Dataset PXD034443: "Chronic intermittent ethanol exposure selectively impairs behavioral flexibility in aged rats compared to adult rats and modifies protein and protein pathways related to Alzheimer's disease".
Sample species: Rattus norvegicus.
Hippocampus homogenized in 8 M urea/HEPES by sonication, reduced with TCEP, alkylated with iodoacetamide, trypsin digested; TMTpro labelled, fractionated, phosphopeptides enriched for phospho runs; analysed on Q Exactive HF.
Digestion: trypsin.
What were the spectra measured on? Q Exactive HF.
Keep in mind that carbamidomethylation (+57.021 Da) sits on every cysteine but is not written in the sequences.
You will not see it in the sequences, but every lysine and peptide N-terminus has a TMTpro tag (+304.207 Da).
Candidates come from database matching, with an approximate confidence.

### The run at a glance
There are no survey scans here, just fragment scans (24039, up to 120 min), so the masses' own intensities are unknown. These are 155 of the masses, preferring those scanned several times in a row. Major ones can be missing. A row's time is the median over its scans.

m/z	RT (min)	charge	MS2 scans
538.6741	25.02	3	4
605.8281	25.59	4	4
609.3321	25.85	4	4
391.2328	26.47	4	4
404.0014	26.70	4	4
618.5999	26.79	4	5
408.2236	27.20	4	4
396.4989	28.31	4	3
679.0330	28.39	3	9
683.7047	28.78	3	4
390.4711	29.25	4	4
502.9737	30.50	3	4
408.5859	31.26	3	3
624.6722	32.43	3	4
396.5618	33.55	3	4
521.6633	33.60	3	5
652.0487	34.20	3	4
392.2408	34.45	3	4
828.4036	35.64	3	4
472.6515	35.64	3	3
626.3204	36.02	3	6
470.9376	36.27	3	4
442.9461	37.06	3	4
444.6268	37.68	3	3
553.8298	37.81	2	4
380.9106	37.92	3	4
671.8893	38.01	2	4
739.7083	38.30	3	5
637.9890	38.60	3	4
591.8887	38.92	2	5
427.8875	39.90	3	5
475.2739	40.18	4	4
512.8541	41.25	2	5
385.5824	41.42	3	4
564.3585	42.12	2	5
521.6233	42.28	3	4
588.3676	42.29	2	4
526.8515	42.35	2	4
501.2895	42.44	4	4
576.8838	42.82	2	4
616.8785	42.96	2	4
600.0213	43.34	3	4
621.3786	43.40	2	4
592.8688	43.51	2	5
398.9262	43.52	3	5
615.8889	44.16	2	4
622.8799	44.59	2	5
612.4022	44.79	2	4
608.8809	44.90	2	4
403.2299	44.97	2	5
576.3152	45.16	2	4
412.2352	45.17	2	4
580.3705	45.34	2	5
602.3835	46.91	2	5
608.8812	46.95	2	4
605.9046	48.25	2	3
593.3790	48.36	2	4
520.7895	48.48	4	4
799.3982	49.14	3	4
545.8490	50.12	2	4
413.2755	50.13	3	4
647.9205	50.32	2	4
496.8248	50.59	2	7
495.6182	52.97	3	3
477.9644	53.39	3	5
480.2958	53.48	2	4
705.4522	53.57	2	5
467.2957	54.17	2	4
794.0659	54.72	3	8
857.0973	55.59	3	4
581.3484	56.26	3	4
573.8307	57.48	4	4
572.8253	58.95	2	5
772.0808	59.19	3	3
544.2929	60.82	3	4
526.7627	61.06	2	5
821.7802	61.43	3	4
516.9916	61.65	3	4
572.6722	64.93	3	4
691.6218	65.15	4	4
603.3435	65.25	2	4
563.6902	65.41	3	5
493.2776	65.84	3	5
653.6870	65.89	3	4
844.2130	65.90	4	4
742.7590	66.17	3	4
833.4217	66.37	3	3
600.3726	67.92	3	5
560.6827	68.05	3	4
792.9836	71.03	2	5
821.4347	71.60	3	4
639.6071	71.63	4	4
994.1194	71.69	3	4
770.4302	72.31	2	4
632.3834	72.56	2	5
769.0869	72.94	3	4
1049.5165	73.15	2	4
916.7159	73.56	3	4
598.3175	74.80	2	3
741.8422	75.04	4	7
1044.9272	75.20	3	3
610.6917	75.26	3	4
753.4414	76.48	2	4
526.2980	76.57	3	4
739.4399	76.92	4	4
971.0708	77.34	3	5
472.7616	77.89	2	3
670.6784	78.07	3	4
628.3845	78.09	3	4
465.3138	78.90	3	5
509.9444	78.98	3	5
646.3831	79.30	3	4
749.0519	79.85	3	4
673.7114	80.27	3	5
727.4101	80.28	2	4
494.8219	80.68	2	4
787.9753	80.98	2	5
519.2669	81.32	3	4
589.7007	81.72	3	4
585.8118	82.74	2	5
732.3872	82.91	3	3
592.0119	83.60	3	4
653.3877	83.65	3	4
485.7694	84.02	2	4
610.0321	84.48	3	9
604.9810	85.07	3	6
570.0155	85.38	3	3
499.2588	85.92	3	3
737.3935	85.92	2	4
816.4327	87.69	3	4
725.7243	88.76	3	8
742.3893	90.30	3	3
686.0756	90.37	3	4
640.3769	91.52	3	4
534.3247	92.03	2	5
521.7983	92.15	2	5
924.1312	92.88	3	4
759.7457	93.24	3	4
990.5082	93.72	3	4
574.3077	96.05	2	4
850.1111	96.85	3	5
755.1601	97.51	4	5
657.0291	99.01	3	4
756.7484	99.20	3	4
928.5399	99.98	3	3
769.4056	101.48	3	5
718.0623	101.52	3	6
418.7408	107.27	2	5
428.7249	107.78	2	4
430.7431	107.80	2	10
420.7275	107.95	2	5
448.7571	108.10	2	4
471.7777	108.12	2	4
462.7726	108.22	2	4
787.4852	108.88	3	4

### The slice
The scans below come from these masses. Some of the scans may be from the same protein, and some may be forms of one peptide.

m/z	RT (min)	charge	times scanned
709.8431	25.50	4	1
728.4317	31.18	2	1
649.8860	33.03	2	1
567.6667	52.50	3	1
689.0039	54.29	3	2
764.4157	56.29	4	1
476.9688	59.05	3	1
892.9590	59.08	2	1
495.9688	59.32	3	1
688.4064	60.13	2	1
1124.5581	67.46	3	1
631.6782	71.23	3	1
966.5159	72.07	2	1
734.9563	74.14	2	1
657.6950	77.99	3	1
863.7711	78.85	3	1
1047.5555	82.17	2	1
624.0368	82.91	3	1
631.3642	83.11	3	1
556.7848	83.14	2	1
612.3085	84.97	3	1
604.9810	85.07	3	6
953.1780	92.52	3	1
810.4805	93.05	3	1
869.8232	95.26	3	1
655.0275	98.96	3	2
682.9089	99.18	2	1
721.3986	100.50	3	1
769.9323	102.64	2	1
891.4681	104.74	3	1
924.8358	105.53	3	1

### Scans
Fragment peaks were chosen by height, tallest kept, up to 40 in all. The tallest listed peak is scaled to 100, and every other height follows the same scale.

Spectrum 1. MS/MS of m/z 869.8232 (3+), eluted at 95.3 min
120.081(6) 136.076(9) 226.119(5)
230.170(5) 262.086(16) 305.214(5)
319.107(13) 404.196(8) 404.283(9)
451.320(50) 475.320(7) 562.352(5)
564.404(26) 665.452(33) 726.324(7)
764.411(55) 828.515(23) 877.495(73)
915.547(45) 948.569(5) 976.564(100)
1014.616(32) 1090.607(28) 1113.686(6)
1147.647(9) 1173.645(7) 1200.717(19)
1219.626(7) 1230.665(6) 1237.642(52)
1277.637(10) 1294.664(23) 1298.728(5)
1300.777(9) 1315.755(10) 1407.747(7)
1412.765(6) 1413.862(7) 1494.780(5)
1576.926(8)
Putative peptide: VASSDLVNM[Oxidation]GISVVSYTLK
Match probability: 99%
Peak assignments:
imm(Y) 136.08
NM[Oxidation] internal 262.09
intact tag 305.21
NM[Oxidation]G internal 319.11
b1+ 404.28
y1+ 451.32
b2+ 475.32
b3+ 562.35
y2+ 564.40
y3+ 665.45
b5+ 764.41
y4+ 828.52
b6+ 877.50
y5+ 915.55
a7+ 948.57
b7+ 976.56
y6+ 1014.62
b8+ 1090.61
y7+ 1113.69
b9-CH4SO+ 1173.65
y8+ 1200.72
b9-H2O+ 1219.63
b10-CH4SO+ 1230.67
b9+ 1237.64
b10-NH3+ 1277.64
b10+ 1294.66
b11+ 1407.75
b12+ 1494.78

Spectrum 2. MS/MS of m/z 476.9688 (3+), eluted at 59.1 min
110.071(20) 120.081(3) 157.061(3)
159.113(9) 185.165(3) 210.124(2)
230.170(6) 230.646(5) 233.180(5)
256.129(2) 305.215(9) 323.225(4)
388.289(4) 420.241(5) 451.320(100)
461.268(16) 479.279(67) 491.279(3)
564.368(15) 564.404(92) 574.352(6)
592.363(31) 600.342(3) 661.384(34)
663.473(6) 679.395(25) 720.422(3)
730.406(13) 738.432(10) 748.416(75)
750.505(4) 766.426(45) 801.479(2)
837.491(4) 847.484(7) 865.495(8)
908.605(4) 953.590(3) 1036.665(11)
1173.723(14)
Putative peptide: SSISSVLK
Match probability: 99%
Peak assignments:
intact tag 305.22
y1+ 451.32
b2-H2O+ 461.27
b2+ 479.28
a3+ 564.37
y2+ 564.40
b3-H2O+ 574.35
b3+ 592.36
b4-H2O+ 661.38
y3+ 663.47
b4+ 679.40
a5+ 738.43
b5-H2O+ 748.42
y4+ 750.51
b5+ 766.43
b6-H2O+ 847.48
b6+ 865.50

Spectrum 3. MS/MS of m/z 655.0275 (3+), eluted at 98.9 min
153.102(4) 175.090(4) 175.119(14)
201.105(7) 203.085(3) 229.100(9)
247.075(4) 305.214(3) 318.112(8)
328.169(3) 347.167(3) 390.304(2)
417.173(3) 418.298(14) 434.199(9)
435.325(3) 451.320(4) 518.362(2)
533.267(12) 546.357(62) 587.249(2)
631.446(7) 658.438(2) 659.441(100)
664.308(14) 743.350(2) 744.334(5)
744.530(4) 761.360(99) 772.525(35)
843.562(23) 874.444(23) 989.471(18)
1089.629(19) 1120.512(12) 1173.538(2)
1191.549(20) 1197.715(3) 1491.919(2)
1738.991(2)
Putative peptide: LQLIAMDLPMVSGDR
Match probability: 99%
Peak assignments:
AM-CO internal 175.09
y1+ 175.12
PM-CO internal 201.11
AM internal 203.09
PM internal 229.10
MD internal 247.08
intact tag 305.21
AMD internal 318.11
PMV internal 328.17
y3+ 347.17
a1+ 390.30
y4-NH3+ 417.17
b1+ 418.30
y4+ 434.20
a2+ 518.36
y5+ 533.27
b2+ 546.36
PMVSGD internal 587.25
a3+ 631.45
b3+ 659.44
y6+ 664.31
y7-H2O+ 743.35
y7-NH3+ 744.33
a4+ 744.53
y7+ 761.36
b4+ 772.53
b5+ 843.56
y8+ 874.44
y9+ 989.47
b7+ 1089.63
y10+ 1120.51
y11-H2O+ 1173.54
y11+ 1191.55

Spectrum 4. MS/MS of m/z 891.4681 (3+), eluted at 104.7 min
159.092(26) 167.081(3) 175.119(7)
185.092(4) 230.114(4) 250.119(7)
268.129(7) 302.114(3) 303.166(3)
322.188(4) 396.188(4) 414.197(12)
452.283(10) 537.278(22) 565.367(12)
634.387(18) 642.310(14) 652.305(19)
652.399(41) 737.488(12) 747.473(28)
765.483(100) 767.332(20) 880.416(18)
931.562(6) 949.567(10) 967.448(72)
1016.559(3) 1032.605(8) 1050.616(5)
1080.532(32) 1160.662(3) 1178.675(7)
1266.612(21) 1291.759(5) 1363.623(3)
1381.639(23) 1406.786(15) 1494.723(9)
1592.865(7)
Putative peptide: FLSLPSTQLDWLSLDDSQFR
Match probability: 99%
Peak assignments:
imm(W) 159.09
PS-H2O internal 167.08
y1+ 175.12
PS internal 185.09
TQ internal 230.11
DW internal 302.11
y2+ 322.19
PSTQ internal 414.20
b1+ 452.28
y4+ 537.28
b2+ 565.37
b3-H2O+ 634.39
PSTQLD internal 642.31
y5+ 652.31
b3+ 652.40
a4+ 737.49
b4-H2O+ 747.47
b4+ 765.48
y6+ 767.33
y7+ 880.42
b6-H2O+ 931.56
b6+ 949.57
y8+ 967.45
b7-H2O+ 1032.61
b7+ 1050.62
y9+ 1080.53
b8-H2O+ 1160.66
b8+ 1178.68
y10+ 1266.61
b9+ 1291.76
y11-H2O+ 1363.62
y11+ 1381.64
b10+ 1406.79
y12+ 1494.72
b11+ 1592.87

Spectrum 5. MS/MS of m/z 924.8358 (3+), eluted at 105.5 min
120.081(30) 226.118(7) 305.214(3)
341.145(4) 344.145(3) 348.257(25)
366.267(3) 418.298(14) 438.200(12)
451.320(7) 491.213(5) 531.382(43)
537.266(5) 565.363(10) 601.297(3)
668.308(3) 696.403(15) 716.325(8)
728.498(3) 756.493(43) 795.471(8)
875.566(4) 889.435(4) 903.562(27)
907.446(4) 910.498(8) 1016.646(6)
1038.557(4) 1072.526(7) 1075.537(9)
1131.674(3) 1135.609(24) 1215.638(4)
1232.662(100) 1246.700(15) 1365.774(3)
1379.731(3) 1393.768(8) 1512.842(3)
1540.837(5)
Putative peptide: ILPQFLDDFFPPQDVMNK
Match probability: 99%
Peak assignments:
imm(F) 120.08
PQ internal 226.12
intact tag 305.21
PQD internal 341.15
LDD internal 344.15
b1+ 418.30
PPQD internal 438.20
y1+ 451.32
FLDD internal 491.21
b2+ 531.38
PPQDV internal 537.27
y2+ 565.36
PQFLD internal 601.30
PPQDVM internal 668.31
y3+ 696.40
PQFLDD internal 716.33
a4+ 728.50
b4+ 756.49
y4+ 795.47
a5+ 875.57
b5+ 903.56
y5+ 910.50
b6+ 1016.65
y6+ 1038.56
b7+ 1131.67
y7+ 1135.61
y8-NH3+ 1215.64
y8+ 1232.66
b8+ 1246.70
a9+ 1365.77
y9+ 1379.73
b9+ 1393.77
a10+ 1512.84
b10+ 1540.84

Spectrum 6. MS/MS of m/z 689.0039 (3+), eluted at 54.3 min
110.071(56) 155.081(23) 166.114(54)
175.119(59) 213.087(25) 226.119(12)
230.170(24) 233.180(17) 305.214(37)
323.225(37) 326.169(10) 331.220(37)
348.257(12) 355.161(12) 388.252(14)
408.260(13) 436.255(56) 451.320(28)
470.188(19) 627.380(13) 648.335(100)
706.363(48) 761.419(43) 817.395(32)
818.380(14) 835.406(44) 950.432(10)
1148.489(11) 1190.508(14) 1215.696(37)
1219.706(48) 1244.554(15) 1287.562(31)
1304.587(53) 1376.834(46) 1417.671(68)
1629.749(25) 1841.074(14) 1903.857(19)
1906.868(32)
Putative peptide: MPDLPGAEDEPYDRR
Match probability: 99%
Peak assignments:
PG internal 155.08
y2++ 166.11
y1+ 175.12
PD internal 213.09
PGA internal 226.12
intact tag 305.21
PDL internal 326.17
y2+ 331.22
PGAE internal 355.16
a1+ 408.26
b1+ 436.26
PGAED internal 470.19
b3+ 648.34
y5+ 706.36
b4+ 761.42
y6-H2O+ 817.40
y6-NH3+ 818.38
y6+ 835.41
y7+ 950.43
y10-NH3+ 1190.51
y11-NH3+ 1287.56
y11+ 1304.59
y12+ 1417.67
y14+ 1629.75

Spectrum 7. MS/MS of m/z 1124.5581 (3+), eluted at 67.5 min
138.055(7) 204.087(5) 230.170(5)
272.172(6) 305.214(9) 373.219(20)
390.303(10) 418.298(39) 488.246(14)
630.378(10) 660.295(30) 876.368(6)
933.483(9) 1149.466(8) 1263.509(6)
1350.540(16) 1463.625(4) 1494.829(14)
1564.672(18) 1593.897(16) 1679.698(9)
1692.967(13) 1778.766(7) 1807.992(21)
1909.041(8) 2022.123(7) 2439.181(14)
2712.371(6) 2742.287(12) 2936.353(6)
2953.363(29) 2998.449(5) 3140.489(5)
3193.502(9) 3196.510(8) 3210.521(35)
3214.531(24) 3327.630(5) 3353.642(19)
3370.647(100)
Putative peptide: LPDSTDKEVVDTLSNGSETDGDDTPR
Match probability: 99%
Peak assignments:
y2+ 272.17
intact tag 305.21
y3+ 373.22
a1+ 390.30
b1+ 418.30
y4+ 488.25
b3+ 630.38
y6+ 660.30
y8+ 876.37
b6+ 933.48
y11+ 1149.47
y12+ 1263.51
y13+ 1350.54
y14+ 1463.63
b8+ 1494.83
y15+ 1564.67
b9+ 1593.90
y16+ 1679.70
b10+ 1692.97
y17+ 1778.77
b11+ 1807.99
b12+ 1909.04
b13+ 2022.12
y20+ 2439.18
b20+ 2712.37
y23+ 2742.29
y25-H2O+ 2936.35

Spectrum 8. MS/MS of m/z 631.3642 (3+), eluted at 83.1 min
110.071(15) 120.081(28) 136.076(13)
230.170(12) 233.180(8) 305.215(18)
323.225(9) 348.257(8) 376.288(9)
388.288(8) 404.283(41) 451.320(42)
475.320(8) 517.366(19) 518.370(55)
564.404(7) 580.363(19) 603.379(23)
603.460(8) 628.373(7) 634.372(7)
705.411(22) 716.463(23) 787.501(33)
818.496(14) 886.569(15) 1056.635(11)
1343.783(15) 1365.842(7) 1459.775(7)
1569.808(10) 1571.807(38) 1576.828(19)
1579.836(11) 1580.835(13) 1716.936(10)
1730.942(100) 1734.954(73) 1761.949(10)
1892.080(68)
Putative peptide: TLAMDTILANAK and a sodium ion in place of a proton (+21.982 Da), position not fixed by the fragments
Match probability: 30%
Other contenders: TFTPYERLEK, probability 10%
More than one sequence is compatible with the scan.
Peak assignments (top candidate):
intact tag 305.22
y1+ 451.32
parent+ 1892.08

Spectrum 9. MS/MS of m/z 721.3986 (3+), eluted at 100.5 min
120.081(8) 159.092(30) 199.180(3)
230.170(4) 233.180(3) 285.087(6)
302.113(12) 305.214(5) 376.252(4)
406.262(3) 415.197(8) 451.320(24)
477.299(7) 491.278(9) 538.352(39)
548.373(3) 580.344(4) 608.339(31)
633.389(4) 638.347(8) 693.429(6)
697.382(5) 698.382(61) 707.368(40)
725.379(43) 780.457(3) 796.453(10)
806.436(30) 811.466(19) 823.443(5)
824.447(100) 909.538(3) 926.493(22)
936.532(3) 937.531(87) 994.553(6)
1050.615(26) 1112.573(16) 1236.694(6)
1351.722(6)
Putative peptide: ADFSVLIWDICSK
Match probability: 99%
Peak assignments:
imm(F) 120.08
imm(W) 159.09
WD internal 302.11
intact tag 305.21
b1+ 376.25
IWD internal 415.20
y1+ 451.32
b2+ 491.28
y2+ 538.35
b3+ 638.35
a4+ 697.38
y3+ 698.38
b4-H2O+ 707.37
b4+ 725.38
a5+ 796.45
b5-H2O+ 806.44
y4+ 811.47
b5+ 824.45
a6+ 909.54
y5+ 926.49
b6+ 937.53
b7+ 1050.62
y6+ 1112.57
b8+ 1236.69
b9+ 1351.72

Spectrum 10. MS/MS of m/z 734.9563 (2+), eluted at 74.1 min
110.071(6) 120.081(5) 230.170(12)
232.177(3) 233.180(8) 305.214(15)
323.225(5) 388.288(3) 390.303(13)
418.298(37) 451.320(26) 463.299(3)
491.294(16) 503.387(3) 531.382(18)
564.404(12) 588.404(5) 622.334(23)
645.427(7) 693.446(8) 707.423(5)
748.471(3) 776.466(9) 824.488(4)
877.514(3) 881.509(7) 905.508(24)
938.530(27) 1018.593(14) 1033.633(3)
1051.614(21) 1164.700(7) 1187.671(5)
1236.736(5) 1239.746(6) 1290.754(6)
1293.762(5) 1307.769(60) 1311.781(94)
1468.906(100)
Putative peptide: LIGGMEIK
Match probability: 99%
Peak assignments:
intact tag 305.21
a1+ 390.30
b1+ 418.30
y1+ 451.32
a2+ 503.39
b2+ 531.38
y2+ 564.40
b3+ 588.40
b4+ 645.43
y3+ 693.45
a5+ 748.47
b5+ 776.47
y4+ 824.49
a6+ 877.51
y5+ 881.51
b6+ 905.51
y6+ 938.53
b7+ 1018.59
y7+ 1051.61
parent+ 1468.91

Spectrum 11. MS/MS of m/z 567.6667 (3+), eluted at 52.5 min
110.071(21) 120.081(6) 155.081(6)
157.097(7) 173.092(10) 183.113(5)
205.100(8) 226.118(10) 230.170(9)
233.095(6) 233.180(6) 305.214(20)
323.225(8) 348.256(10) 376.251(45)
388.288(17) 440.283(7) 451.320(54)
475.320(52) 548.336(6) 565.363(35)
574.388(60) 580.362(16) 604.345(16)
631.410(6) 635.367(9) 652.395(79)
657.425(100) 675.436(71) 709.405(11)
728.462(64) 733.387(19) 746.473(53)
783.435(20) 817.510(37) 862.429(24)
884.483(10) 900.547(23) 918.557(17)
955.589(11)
Putative peptide: AVVTAATMSNK
Match probability: 99%
Peak assignments:
TA-H2O internal 155.08
TA internal 173.09
TM-CO internal 205.10
TM internal 233.10
intact tag 305.21
a1+ 348.26
b1+ 376.25
y1+ 451.32
b2+ 475.32
y2-NH3+ 548.34
y2+ 565.36
b3+ 574.39
y3-NH3+ 635.37
y3+ 652.40
b4-H2O+ 657.43
b4+ 675.44
b5-H2O+ 728.46
b5+ 746.47
y4+ 783.44
b6+ 817.51
y5+ 884.48
b7-H2O+ 900.55
b7+ 918.56

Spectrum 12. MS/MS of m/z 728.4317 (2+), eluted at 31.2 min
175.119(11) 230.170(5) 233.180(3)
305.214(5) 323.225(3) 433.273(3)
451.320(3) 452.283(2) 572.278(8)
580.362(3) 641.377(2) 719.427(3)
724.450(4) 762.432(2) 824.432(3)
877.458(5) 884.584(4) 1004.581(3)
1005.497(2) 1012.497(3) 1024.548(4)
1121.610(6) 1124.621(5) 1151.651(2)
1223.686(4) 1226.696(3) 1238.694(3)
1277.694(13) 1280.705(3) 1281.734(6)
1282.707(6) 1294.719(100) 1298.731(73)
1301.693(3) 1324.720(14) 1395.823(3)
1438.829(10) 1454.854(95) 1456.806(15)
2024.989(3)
Putative peptide: FKPGQDR
Match probability: 90%
Peak assignments:
y1+ 175.12
intact tag 305.21
b1+ 452.28
y5+ 572.28
b6++ 641.38
parent-H2O++ 719.43
b2+ 884.58
y6+ 1004.58
b6+ 1281.73
Further peaks fit a co-eluting peptide: QTVEDEK (2+, m/z 728.91): y1+ 451.32, y2+ 580.36, b4+ 762.43, y4+ 824.43, b5+ 877.46, y6+ 1024.55

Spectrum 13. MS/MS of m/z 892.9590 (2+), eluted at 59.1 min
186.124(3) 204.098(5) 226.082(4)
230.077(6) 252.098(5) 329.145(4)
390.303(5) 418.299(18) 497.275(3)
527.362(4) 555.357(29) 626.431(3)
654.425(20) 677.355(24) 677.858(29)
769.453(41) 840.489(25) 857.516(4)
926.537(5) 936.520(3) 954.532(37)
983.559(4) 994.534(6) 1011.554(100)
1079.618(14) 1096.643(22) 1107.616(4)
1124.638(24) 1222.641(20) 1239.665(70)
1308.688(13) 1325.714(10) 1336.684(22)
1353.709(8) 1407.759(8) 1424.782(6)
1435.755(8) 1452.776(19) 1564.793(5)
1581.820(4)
Putative peptide: IHVDANGIDNVENA
Match probability: 99%
Peak assignments:
y2+ 204.10
DN internal 230.08
DNV internal 329.15
a1+ 390.30
b1+ 418.30
b7-H2O++ 497.28
a2+ 527.36
b2+ 555.36
a3+ 626.43
b3+ 654.43
b10++ 677.36
b10++ M+1 677.86
b4+ 769.45
b5+ 840.49
a6+ 926.54
b6-H2O+ 936.52
b6+ 954.53
a7+ 983.56
b7-NH3+ 994.53
b7+ 1011.55
a8+ 1096.64
b8-NH3+ 1107.62
b8+ 1124.64
b9-NH3+ 1222.64
b9+ 1239.67
a10+ 1325.71
b10-NH3+ 1336.68
b10+ 1353.71
a11+ 1424.78
b11-NH3+ 1435.76
b11+ 1452.78
b12-NH3+ 1564.79
b12+ 1581.82

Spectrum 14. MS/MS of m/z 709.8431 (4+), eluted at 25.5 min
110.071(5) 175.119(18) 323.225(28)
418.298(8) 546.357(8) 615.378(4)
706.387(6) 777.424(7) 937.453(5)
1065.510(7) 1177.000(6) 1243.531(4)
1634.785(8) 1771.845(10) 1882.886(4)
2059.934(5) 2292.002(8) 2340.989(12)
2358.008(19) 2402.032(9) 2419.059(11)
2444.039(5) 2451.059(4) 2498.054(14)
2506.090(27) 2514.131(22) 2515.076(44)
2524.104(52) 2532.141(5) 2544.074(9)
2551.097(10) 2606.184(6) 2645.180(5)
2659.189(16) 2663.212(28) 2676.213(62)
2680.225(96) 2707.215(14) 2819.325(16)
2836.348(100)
Putative peptide: not identified

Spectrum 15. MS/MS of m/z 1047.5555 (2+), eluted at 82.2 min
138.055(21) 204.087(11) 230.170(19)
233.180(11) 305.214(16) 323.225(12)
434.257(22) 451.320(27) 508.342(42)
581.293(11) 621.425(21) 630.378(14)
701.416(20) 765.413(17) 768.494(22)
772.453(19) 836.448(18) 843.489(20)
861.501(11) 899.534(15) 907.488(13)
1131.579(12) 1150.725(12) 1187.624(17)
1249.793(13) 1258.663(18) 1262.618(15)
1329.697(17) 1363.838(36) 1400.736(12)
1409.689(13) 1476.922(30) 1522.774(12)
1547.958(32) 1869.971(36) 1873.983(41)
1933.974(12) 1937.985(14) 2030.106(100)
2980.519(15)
Putative peptide: EM[Oxidation]LAAACQMFLGK
Match probability: 99%
Peak assignments:
intact tag 305.21
b1+ 434.26
y1+ 451.32
y2+ 508.34
b2+ 581.29
y3+ 621.43
b3-CH4SO+ 630.38
b4-CH4SO+ 701.42
b4+ 765.41
y4+ 768.49
b5-CH4SO+ 772.45
b5+ 836.45
b6-CH4SO+ 843.49
y5+ 899.53
b6+ 907.49
b8-CH4SO+ 1131.58
y7+ 1187.62
y8+ 1258.66
b9-CH4SO+ 1262.62
y9+ 1329.70
y10+ 1400.74
b10-CH4SO+ 1409.69
b11-CH4SO+ 1522.77

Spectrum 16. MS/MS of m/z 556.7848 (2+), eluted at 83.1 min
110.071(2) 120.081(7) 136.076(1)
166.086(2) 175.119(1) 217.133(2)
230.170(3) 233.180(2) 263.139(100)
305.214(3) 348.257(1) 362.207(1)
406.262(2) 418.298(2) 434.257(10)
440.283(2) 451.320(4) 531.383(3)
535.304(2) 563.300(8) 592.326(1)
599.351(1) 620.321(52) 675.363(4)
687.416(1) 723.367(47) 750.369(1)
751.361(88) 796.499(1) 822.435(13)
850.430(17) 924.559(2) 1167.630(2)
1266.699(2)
Putative peptide: EEGMVPF
Match probability: 99%
Peak assignments:
imm(F) 120.08
y1+ 166.09
y2+ 263.14
intact tag 305.21
y3+ 362.21
a1+ 406.26
b1+ 434.26
a2+ 535.30
b2+ 563.30
a3+ 592.33
b3+ 620.32
a4+ 723.37
b4+ 751.36
a5+ 822.44
b5+ 850.43

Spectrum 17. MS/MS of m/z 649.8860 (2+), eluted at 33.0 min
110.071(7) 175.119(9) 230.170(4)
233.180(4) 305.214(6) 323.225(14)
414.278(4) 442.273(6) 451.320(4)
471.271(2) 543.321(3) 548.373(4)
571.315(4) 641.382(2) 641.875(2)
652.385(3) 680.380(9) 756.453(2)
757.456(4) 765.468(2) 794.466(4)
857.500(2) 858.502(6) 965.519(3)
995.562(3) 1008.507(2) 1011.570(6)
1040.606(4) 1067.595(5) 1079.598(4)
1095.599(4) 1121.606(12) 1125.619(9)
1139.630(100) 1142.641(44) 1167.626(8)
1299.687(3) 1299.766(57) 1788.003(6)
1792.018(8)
Putative peptide: HTHLFALR
Match probability: 90%
Peak assignments:
imm(H) 110.07
y1+ 175.12
intact tag 305.21
a1+ 414.28
b1+ 442.27
b2+ 543.32
a3+ 652.39
b3+ 680.38
y6+ 756.45
y7+ 857.50
b6+ 1011.57

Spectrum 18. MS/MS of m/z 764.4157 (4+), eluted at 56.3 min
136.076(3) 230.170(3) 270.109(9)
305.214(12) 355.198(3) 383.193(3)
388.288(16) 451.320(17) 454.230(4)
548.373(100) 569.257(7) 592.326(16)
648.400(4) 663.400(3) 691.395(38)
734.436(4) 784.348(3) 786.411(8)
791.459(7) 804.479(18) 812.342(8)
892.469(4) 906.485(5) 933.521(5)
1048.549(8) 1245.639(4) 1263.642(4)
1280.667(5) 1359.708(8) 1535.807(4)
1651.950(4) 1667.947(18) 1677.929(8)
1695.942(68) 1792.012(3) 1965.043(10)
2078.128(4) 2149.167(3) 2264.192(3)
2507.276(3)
Putative peptide: GTEVIEDSQKPGDLADGGEPK
Match probability: 99%
Peak assignments:
PGD internal 270.11
intact tag 305.21
PGDL internal 383.19
y1+ 451.32
PGDLA internal 454.23
y2+ 548.37
PGDLAD internal 569.26
b3+ 592.33
SQK internal 648.40
a4+ 663.40
b4+ 691.40
y4+ 734.44
y5+ 791.46
b5+ 804.48
y6+ 906.49
b6+ 933.52
b7+ 1048.55
b9-H2O+ 1245.64
b9+ 1263.64
y11+ 1359.71
a10+ 1667.95
b10-H2O+ 1677.93
b10+ 1695.94
y12+ 1792.01
b13+ 1965.04
b14+ 2078.13
b15+ 2149.17
b16+ 2264.19
b19+ 2507.28

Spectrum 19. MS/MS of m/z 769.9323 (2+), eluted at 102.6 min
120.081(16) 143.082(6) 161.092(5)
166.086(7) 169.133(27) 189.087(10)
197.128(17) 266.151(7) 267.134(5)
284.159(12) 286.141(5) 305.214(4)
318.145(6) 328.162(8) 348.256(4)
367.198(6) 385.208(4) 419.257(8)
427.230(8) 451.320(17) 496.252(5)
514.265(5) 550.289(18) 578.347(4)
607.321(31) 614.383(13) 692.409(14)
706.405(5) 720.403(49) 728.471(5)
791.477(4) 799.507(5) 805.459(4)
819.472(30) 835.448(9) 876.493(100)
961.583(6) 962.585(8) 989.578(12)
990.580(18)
Putative peptide: NMGLVGIPVSTF
Match probability: 95%
Peak assignments:
imm(F) 120.08
ST-CO internal 161.09
y1+ 166.09
PV-CO internal 169.13
ST internal 189.09
PV internal 197.13
PVS-H2O internal 266.15
y2+ 267.13
PVS internal 284.16
intact tag 305.21
PVST internal 385.21
b1+ 419.26
b3+ 607.32
a4+ 692.41
b4+ 720.40
a5+ 791.48
b5+ 819.47
b6+ 876.49
a7+ 961.58
b7+ 989.58

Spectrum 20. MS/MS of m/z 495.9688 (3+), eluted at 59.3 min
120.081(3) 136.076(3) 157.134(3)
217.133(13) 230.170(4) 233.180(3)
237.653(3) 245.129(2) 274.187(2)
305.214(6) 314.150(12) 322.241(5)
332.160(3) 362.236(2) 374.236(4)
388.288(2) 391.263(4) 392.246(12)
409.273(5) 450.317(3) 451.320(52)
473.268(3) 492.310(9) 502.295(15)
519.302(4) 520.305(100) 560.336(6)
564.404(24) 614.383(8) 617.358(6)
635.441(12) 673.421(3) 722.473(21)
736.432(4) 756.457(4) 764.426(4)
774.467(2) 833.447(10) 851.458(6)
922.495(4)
Putative peptide: SQPFSALK
Match probability: 99%
Peak assignments:
imm(F) 120.08
PF-CO internal 217.13
PF internal 245.13
intact tag 305.21
PFS-H2O internal 314.15
PFS internal 332.16
b1+ 392.25
y1+ 451.32
a2+ 492.31
b2-H2O+ 502.30
b2+ 520.31
y2+ 564.40
b3+ 617.36
y3+ 635.44
y4+ 722.47
a4+ 736.43
b4+ 764.43
b5-H2O+ 833.45
b5+ 851.46
b6+ 922.50

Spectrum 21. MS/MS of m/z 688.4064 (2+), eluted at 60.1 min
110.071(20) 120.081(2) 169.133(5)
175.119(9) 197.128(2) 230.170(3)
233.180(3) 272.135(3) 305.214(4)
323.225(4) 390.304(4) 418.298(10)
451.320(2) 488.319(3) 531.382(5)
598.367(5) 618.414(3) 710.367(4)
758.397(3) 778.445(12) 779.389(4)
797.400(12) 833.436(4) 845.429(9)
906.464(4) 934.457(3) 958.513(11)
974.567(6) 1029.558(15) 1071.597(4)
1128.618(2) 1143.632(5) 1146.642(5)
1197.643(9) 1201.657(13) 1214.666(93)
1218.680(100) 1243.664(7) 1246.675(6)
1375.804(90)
Putative peptide: LISCPVINR
Match probability: 99%
Peak assignments:
y1+ 175.12
y2-NH3+ 272.14
intact tag 305.21
a1+ 390.30
b1+ 418.30
b2+ 531.38
y5+ 598.37
b3+ 618.41
y6+ 758.40
b4+ 778.45
y7+ 845.43
y8+ 958.51
b6+ 974.57
parent+ 1375.80

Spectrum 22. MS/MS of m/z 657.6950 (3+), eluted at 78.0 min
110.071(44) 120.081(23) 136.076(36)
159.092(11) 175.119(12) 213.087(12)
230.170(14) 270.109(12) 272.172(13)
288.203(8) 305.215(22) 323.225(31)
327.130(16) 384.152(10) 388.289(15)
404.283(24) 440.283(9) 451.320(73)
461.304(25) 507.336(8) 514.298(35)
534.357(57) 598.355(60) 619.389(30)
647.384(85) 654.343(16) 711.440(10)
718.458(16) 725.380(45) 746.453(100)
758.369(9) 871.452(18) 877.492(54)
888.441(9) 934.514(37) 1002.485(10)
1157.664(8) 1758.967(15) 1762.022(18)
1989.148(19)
Putative peptide: VGWVMGPDNIM[Oxidation]K
Match probability: 99%
Peak assignments:
imm(W) 159.09
PD internal 213.09
GPD internal 270.11
intact tag 305.22
PDN internal 327.13
GPDN internal 384.15
b1+ 404.28
y1+ 451.32
b2+ 461.30
y2-CH4SO+ 534.36
y2+ 598.36
a3+ 619.39
b3+ 647.38
y9-NH3++ 654.34
y3+ 711.44
a4+ 718.46
b4+ 746.45
b5+ 877.49
b6+ 934.51
Further peaks fit a co-eluting peptide: DYAAYNVLEDPELR (3+, m/z 658.00): y1+ 175.12, y2+ 288.20, y4+ 514.30, b4+ 725.38, y6+ 758.37, y7+ 871.45, b5+ 888.44, b6+ 1002.49

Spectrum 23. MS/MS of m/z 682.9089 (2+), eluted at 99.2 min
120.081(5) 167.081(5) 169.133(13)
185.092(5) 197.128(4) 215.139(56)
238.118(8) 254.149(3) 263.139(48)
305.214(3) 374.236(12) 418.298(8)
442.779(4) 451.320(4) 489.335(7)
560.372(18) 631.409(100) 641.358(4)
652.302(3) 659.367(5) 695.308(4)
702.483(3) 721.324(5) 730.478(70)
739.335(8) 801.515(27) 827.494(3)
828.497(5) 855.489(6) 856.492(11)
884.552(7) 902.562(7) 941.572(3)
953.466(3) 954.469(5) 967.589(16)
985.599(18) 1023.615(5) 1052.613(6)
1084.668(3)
Putative peptide: unknown

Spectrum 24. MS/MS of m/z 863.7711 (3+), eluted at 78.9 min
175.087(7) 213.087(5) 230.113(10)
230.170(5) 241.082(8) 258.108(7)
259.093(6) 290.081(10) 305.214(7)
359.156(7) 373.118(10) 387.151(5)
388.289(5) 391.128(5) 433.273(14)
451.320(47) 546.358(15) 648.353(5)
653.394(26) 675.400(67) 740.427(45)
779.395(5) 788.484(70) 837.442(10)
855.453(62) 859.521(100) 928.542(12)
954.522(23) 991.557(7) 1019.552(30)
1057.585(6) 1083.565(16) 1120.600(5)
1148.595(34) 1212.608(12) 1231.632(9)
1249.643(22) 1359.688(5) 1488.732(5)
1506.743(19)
Putative peptide: no peptide assigned

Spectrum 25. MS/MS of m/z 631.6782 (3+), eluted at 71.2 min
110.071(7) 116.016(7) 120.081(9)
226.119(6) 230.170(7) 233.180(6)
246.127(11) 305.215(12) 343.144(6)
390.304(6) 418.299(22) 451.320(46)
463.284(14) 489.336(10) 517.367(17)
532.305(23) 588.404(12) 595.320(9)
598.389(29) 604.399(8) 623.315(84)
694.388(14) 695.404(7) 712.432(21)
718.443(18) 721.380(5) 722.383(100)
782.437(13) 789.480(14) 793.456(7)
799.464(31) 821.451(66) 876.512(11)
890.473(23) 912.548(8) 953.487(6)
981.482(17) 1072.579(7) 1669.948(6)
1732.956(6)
Putative peptide: SACVVCLSNFK
Match probability: 99%
Peak assignments:
imm(F) 120.08
intact tag 305.22
y1+ 451.32
b2+ 463.28
a3+ 595.32
y2+ 598.39
b3+ 623.32
a4+ 694.39
y3-NH3+ 695.40
y3+ 712.43
b4+ 722.38
y4-NH3+ 782.44
a5+ 793.46
y4+ 799.46
b5+ 821.45
y5+ 912.55
a6+ 953.49
b6+ 981.48
y6+ 1072.58

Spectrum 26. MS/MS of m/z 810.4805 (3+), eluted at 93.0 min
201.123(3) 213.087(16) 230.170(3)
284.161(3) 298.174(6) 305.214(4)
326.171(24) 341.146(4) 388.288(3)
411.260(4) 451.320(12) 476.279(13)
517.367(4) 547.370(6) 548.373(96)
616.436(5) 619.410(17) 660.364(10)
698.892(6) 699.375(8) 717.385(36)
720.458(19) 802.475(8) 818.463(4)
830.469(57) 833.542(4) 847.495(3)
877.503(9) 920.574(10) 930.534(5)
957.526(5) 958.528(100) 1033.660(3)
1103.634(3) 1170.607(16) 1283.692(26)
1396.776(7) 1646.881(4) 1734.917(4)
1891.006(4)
Putative peptide: GNPSGIQPDLLISLTAPK
Match probability: 99%
Peak assignments:
IS internal 201.12
PD internal 213.09
intact tag 305.21
PDL internal 326.17
QPD internal 341.15
y1+ 451.32
b2+ 476.28
y2+ 548.37
y3+ 619.41
b4+ 660.36
b5-H2O+ 699.38
b5+ 717.39
y4+ 720.46
a6+ 802.48
b6+ 830.47
y5+ 833.54
y6+ 920.57
a7+ 930.53
b7+ 958.53
y7+ 1033.66
b9+ 1170.61
b10+ 1283.69
b11+ 1396.78

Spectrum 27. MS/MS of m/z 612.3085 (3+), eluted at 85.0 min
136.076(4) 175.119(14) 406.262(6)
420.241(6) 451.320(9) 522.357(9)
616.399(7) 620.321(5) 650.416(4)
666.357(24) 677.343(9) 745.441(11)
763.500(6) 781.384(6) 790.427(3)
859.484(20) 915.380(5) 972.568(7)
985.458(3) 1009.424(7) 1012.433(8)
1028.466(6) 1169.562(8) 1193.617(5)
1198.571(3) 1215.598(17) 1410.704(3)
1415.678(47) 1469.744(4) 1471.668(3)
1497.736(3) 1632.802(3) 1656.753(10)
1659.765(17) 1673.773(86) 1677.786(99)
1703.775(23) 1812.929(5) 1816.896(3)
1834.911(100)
Putative peptide: DAEGILEDLQSYR and a sodium ion in place of a proton (+21.982 Da), position not fixed by the fragments
Match probability: 90%
Peak assignments:
imm(Y) 136.08
y1+ 175.12
b1+ 420.24
b3+ 620.32
y5+ 666.36
b4+ 677.34
y6+ 781.38
b5+ 790.43
y7-NH3+ 915.38
y8-NH3+ 1028.47
b8+ 1169.56
y10-NH3+ 1198.57
y10+ 1215.60
b10+ 1410.70
y12+ 1415.68
a11+ 1469.74
b11+ 1497.74
parent+ 1834.91

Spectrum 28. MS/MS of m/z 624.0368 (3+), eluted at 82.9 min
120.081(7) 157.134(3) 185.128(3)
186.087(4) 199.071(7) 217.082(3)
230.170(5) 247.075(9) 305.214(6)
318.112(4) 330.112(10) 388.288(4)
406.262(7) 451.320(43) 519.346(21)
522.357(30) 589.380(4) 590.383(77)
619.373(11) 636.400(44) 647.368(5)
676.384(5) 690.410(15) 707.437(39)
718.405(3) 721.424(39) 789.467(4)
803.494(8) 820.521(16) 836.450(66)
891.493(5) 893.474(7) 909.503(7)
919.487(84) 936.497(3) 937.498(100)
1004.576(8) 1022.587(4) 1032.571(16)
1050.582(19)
Putative peptide: TLAMDTILANAK
Match probability: 99%
Peak assignments:
LA-CO internal 157.13
LA internal 185.13
AN internal 186.09
DT-H2O internal 199.07
DT internal 217.08
MD internal 247.08
intact tag 305.21
AMD internal 318.11
b1+ 406.26
y1+ 451.32
b2+ 519.35
y2+ 522.36
b3+ 590.38
y3-NH3+ 619.37
y3+ 636.40
y10++ 676.38
y4-NH3+ 690.41
y4+ 707.44
b4+ 721.42
y5-NH3+ 803.49
y5+ 820.52
b5+ 836.45
a6+ 909.50
b6-H2O+ 919.49
b6+ 937.50
a7+ 1022.59
b7-H2O+ 1032.57
b7+ 1050.58

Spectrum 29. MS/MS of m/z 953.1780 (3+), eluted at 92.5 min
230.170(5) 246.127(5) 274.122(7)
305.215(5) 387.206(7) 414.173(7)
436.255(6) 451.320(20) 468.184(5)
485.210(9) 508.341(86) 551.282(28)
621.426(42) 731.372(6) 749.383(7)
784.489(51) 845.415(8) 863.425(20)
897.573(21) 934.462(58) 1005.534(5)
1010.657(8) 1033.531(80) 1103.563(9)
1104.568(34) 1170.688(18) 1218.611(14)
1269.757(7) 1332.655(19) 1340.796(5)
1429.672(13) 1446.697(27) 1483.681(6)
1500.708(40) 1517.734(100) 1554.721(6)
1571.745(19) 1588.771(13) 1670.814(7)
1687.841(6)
Putative peptide: MDPTNAVANNNAAVCLLYLGK
Match probability: 99%
Peak assignments:
CL-CO internal 246.13
CL internal 274.12
intact tag 305.22
CLL internal 387.21
ANNN internal 414.17
b1+ 436.26
y1+ 451.32
y2+ 508.34
b2+ 551.28
y3+ 621.43
b4-H2O+ 731.37
b4+ 749.38
y4+ 784.49
b5-H2O+ 845.42
b5+ 863.43
y5+ 897.57
b6+ 934.46
a7+ 1005.53
y6+ 1010.66
b7+ 1033.53
b8+ 1104.57
y7+ 1170.69
b9+ 1218.61
y8+ 1269.76
b10+ 1332.66
y9+ 1340.80
b11-NH3+ 1429.67
b11+ 1446.70
b12-NH3+ 1500.71
b12+ 1517.73
b13-NH3+ 1571.75
b13+ 1588.77
b14-NH3+ 1670.81
b14+ 1687.84

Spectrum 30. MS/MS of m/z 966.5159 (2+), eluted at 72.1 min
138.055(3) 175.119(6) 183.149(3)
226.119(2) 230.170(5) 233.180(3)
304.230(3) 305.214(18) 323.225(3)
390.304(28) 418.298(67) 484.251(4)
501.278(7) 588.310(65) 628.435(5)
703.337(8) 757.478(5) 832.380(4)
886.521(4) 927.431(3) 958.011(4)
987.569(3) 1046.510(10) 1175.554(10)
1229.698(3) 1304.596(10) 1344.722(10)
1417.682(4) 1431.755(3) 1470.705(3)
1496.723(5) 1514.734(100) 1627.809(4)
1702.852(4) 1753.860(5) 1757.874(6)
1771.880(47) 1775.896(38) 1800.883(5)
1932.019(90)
Putative peptide: LPIEETLEDSPQTR
Match probability: 99%
Peak assignments:
y1+ 175.12
PQ internal 226.12
intact tag 305.21
a1+ 390.30
b1+ 418.30
y4-NH3+ 484.25
y4+ 501.28
y5+ 588.31
b3+ 628.44
y6+ 703.34
b4+ 757.48
y7+ 832.38
b5+ 886.52
parent-NH3++ 958.01
b6+ 987.57
y9+ 1046.51
y10+ 1175.55
b8+ 1229.70
y11+ 1304.60
b9+ 1344.72
y12+ 1417.68
b10+ 1431.76
y13-H2O+ 1496.72
y13+ 1514.73
parent+ 1932.02

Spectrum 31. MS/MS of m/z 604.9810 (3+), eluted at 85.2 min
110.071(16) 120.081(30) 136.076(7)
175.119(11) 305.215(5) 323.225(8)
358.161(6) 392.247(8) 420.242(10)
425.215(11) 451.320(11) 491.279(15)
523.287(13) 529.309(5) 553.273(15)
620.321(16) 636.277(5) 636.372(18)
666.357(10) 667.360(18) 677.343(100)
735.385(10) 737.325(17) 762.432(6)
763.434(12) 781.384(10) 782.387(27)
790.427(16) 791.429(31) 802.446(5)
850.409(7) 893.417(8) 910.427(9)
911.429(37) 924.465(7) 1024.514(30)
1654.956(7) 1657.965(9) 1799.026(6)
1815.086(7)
Against scan 27, the neutral mass is about 21.98 Da lighter. Shared peaks include that scan's b1+, b3+, b4+, b5+, y1+, y5+ and y6+.
Putative peptide: DAEGILEDLQSYR
Match probability: 99%
Peak assignments:
imm(Y) 136.08
y1+ 175.12
intact tag 305.22
LED internal 358.16
a1+ 392.25
b1+ 420.24
y3+ 425.22
b2+ 491.28
y4+ 553.27
b3+ 620.32
y5+ 666.36
b4+ 677.34
a5+ 762.43
y6+ 781.38
b5+ 790.43
y7+ 910.43

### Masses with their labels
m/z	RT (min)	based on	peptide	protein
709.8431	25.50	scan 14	unknown	-
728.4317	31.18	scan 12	FKPGQDR	Gnpda2
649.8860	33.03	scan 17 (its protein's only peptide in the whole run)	HTHLFALR	Map1 (rests on one peptide)
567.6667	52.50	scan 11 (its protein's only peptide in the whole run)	AVVTAATMSNK	Grm4 (rests on one peptide)
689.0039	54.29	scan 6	MPDLPGAEDEPYDRR	Kyat1
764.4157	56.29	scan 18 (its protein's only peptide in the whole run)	GTEVIEDSQKPGDLADGGEPK	Chd9nb (rests on one peptide)
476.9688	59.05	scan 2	SSISSVLK	Fxr2
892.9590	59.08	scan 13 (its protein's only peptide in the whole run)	IHVDANGIDNVENA	Gpcpd1 (rests on one peptide)
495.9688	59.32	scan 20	SQPFSALK	Cpm
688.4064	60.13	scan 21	LISCPVINR	Htt
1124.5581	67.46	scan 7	LPDSTDKEVVDTLSNGSETDGDDTPR	Trappc12
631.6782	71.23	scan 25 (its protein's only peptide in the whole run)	SACVVCLSNFK	Mul1 (rests on one peptide)
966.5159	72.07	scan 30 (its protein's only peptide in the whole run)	LPIEETLEDSPQTR	Appl1 (rests on one peptide)
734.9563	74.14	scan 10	LIGGMEIK	Oscp1
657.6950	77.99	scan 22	VGWVMGPDNIM[Oxidation]K	Kyat1
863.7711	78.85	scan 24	unknown	-
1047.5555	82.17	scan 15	EM[Oxidation]LAAACQMFLGK	Flot1
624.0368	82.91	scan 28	TLAMDTILANAK	Gnpda2
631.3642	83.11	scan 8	TLAMDTILANAK + a sodium ion in place of a proton (+21.982 Da) (site open) (only a guess)	Gnpda2, if the peptide is right
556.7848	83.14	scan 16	EEGMVPF	Fxr2
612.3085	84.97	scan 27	DAEGILEDLQSYR + a sodium ion in place of a proton (+21.982 Da) (site open)	Cyrib
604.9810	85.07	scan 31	DAEGILEDLQSYR	Cyrib
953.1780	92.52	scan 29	MDPTNAVANNNAAVCLLYLGK	Trappc12
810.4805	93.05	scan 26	GNPSGIQPDLLISLTAPK	Naxe
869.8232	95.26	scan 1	VASSDLVNM[Oxidation]GISVVSYTLK	Flot1
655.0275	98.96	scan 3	LQLIAMDLPMVSGDR	Scn1a
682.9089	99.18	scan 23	unknown	-
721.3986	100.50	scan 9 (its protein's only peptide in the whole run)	ADFSVLIWDICSK	Mios (rests on one peptide)
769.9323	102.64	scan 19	NMGLVGIPVSTF	Kyat1
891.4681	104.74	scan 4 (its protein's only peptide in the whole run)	FLSLPSTQLDWLSLDDSQFR	Camta2 (rests on one peptide)
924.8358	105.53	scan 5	ILPQFLDDFFPPQDVMNK	Htt

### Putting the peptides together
- Scans 1 and 15: 2 peptides of Flotillin-1 (Flot1, Q9Z1E1). These scans cover residues 79-91 and 134-152 of its 428 residues.
- Scans 2 and 16: 2 peptides of FMR1 autosomal homolog 2 (Fxr2, A0A8J8YNR6). These scans cover residues 413-419 and 581-588 of its 749 residues.
- Scans 5 and 21: 2 peptides of Huntingtin (Htt, P51111). These scans cover residues 1676-1684 and 2947-2964 of its 3110 residues.
- Scans 6, 19 and 22: 3 peptides of Kynurenine--oxoglutarate transaminase 1 (Kyat1, Q08415). These scans cover residues 256-267, 351-365 and 373-384 of its 423 residues.
- Scans 7 and 29: 2 peptides of Trafficking protein particle complex subunit 12 (Trappc12, D3ZE49). These scans cover residues 112-137 and 712-732 of its 798 residues.
- Scans 12 and 28: 2 peptides of Glucosamine-6-phosphate isomerase (Gnpda2, F7FL82). These scans cover residues 27-33 and 161-172 of its 276 residues. Scan 8 may belong here too.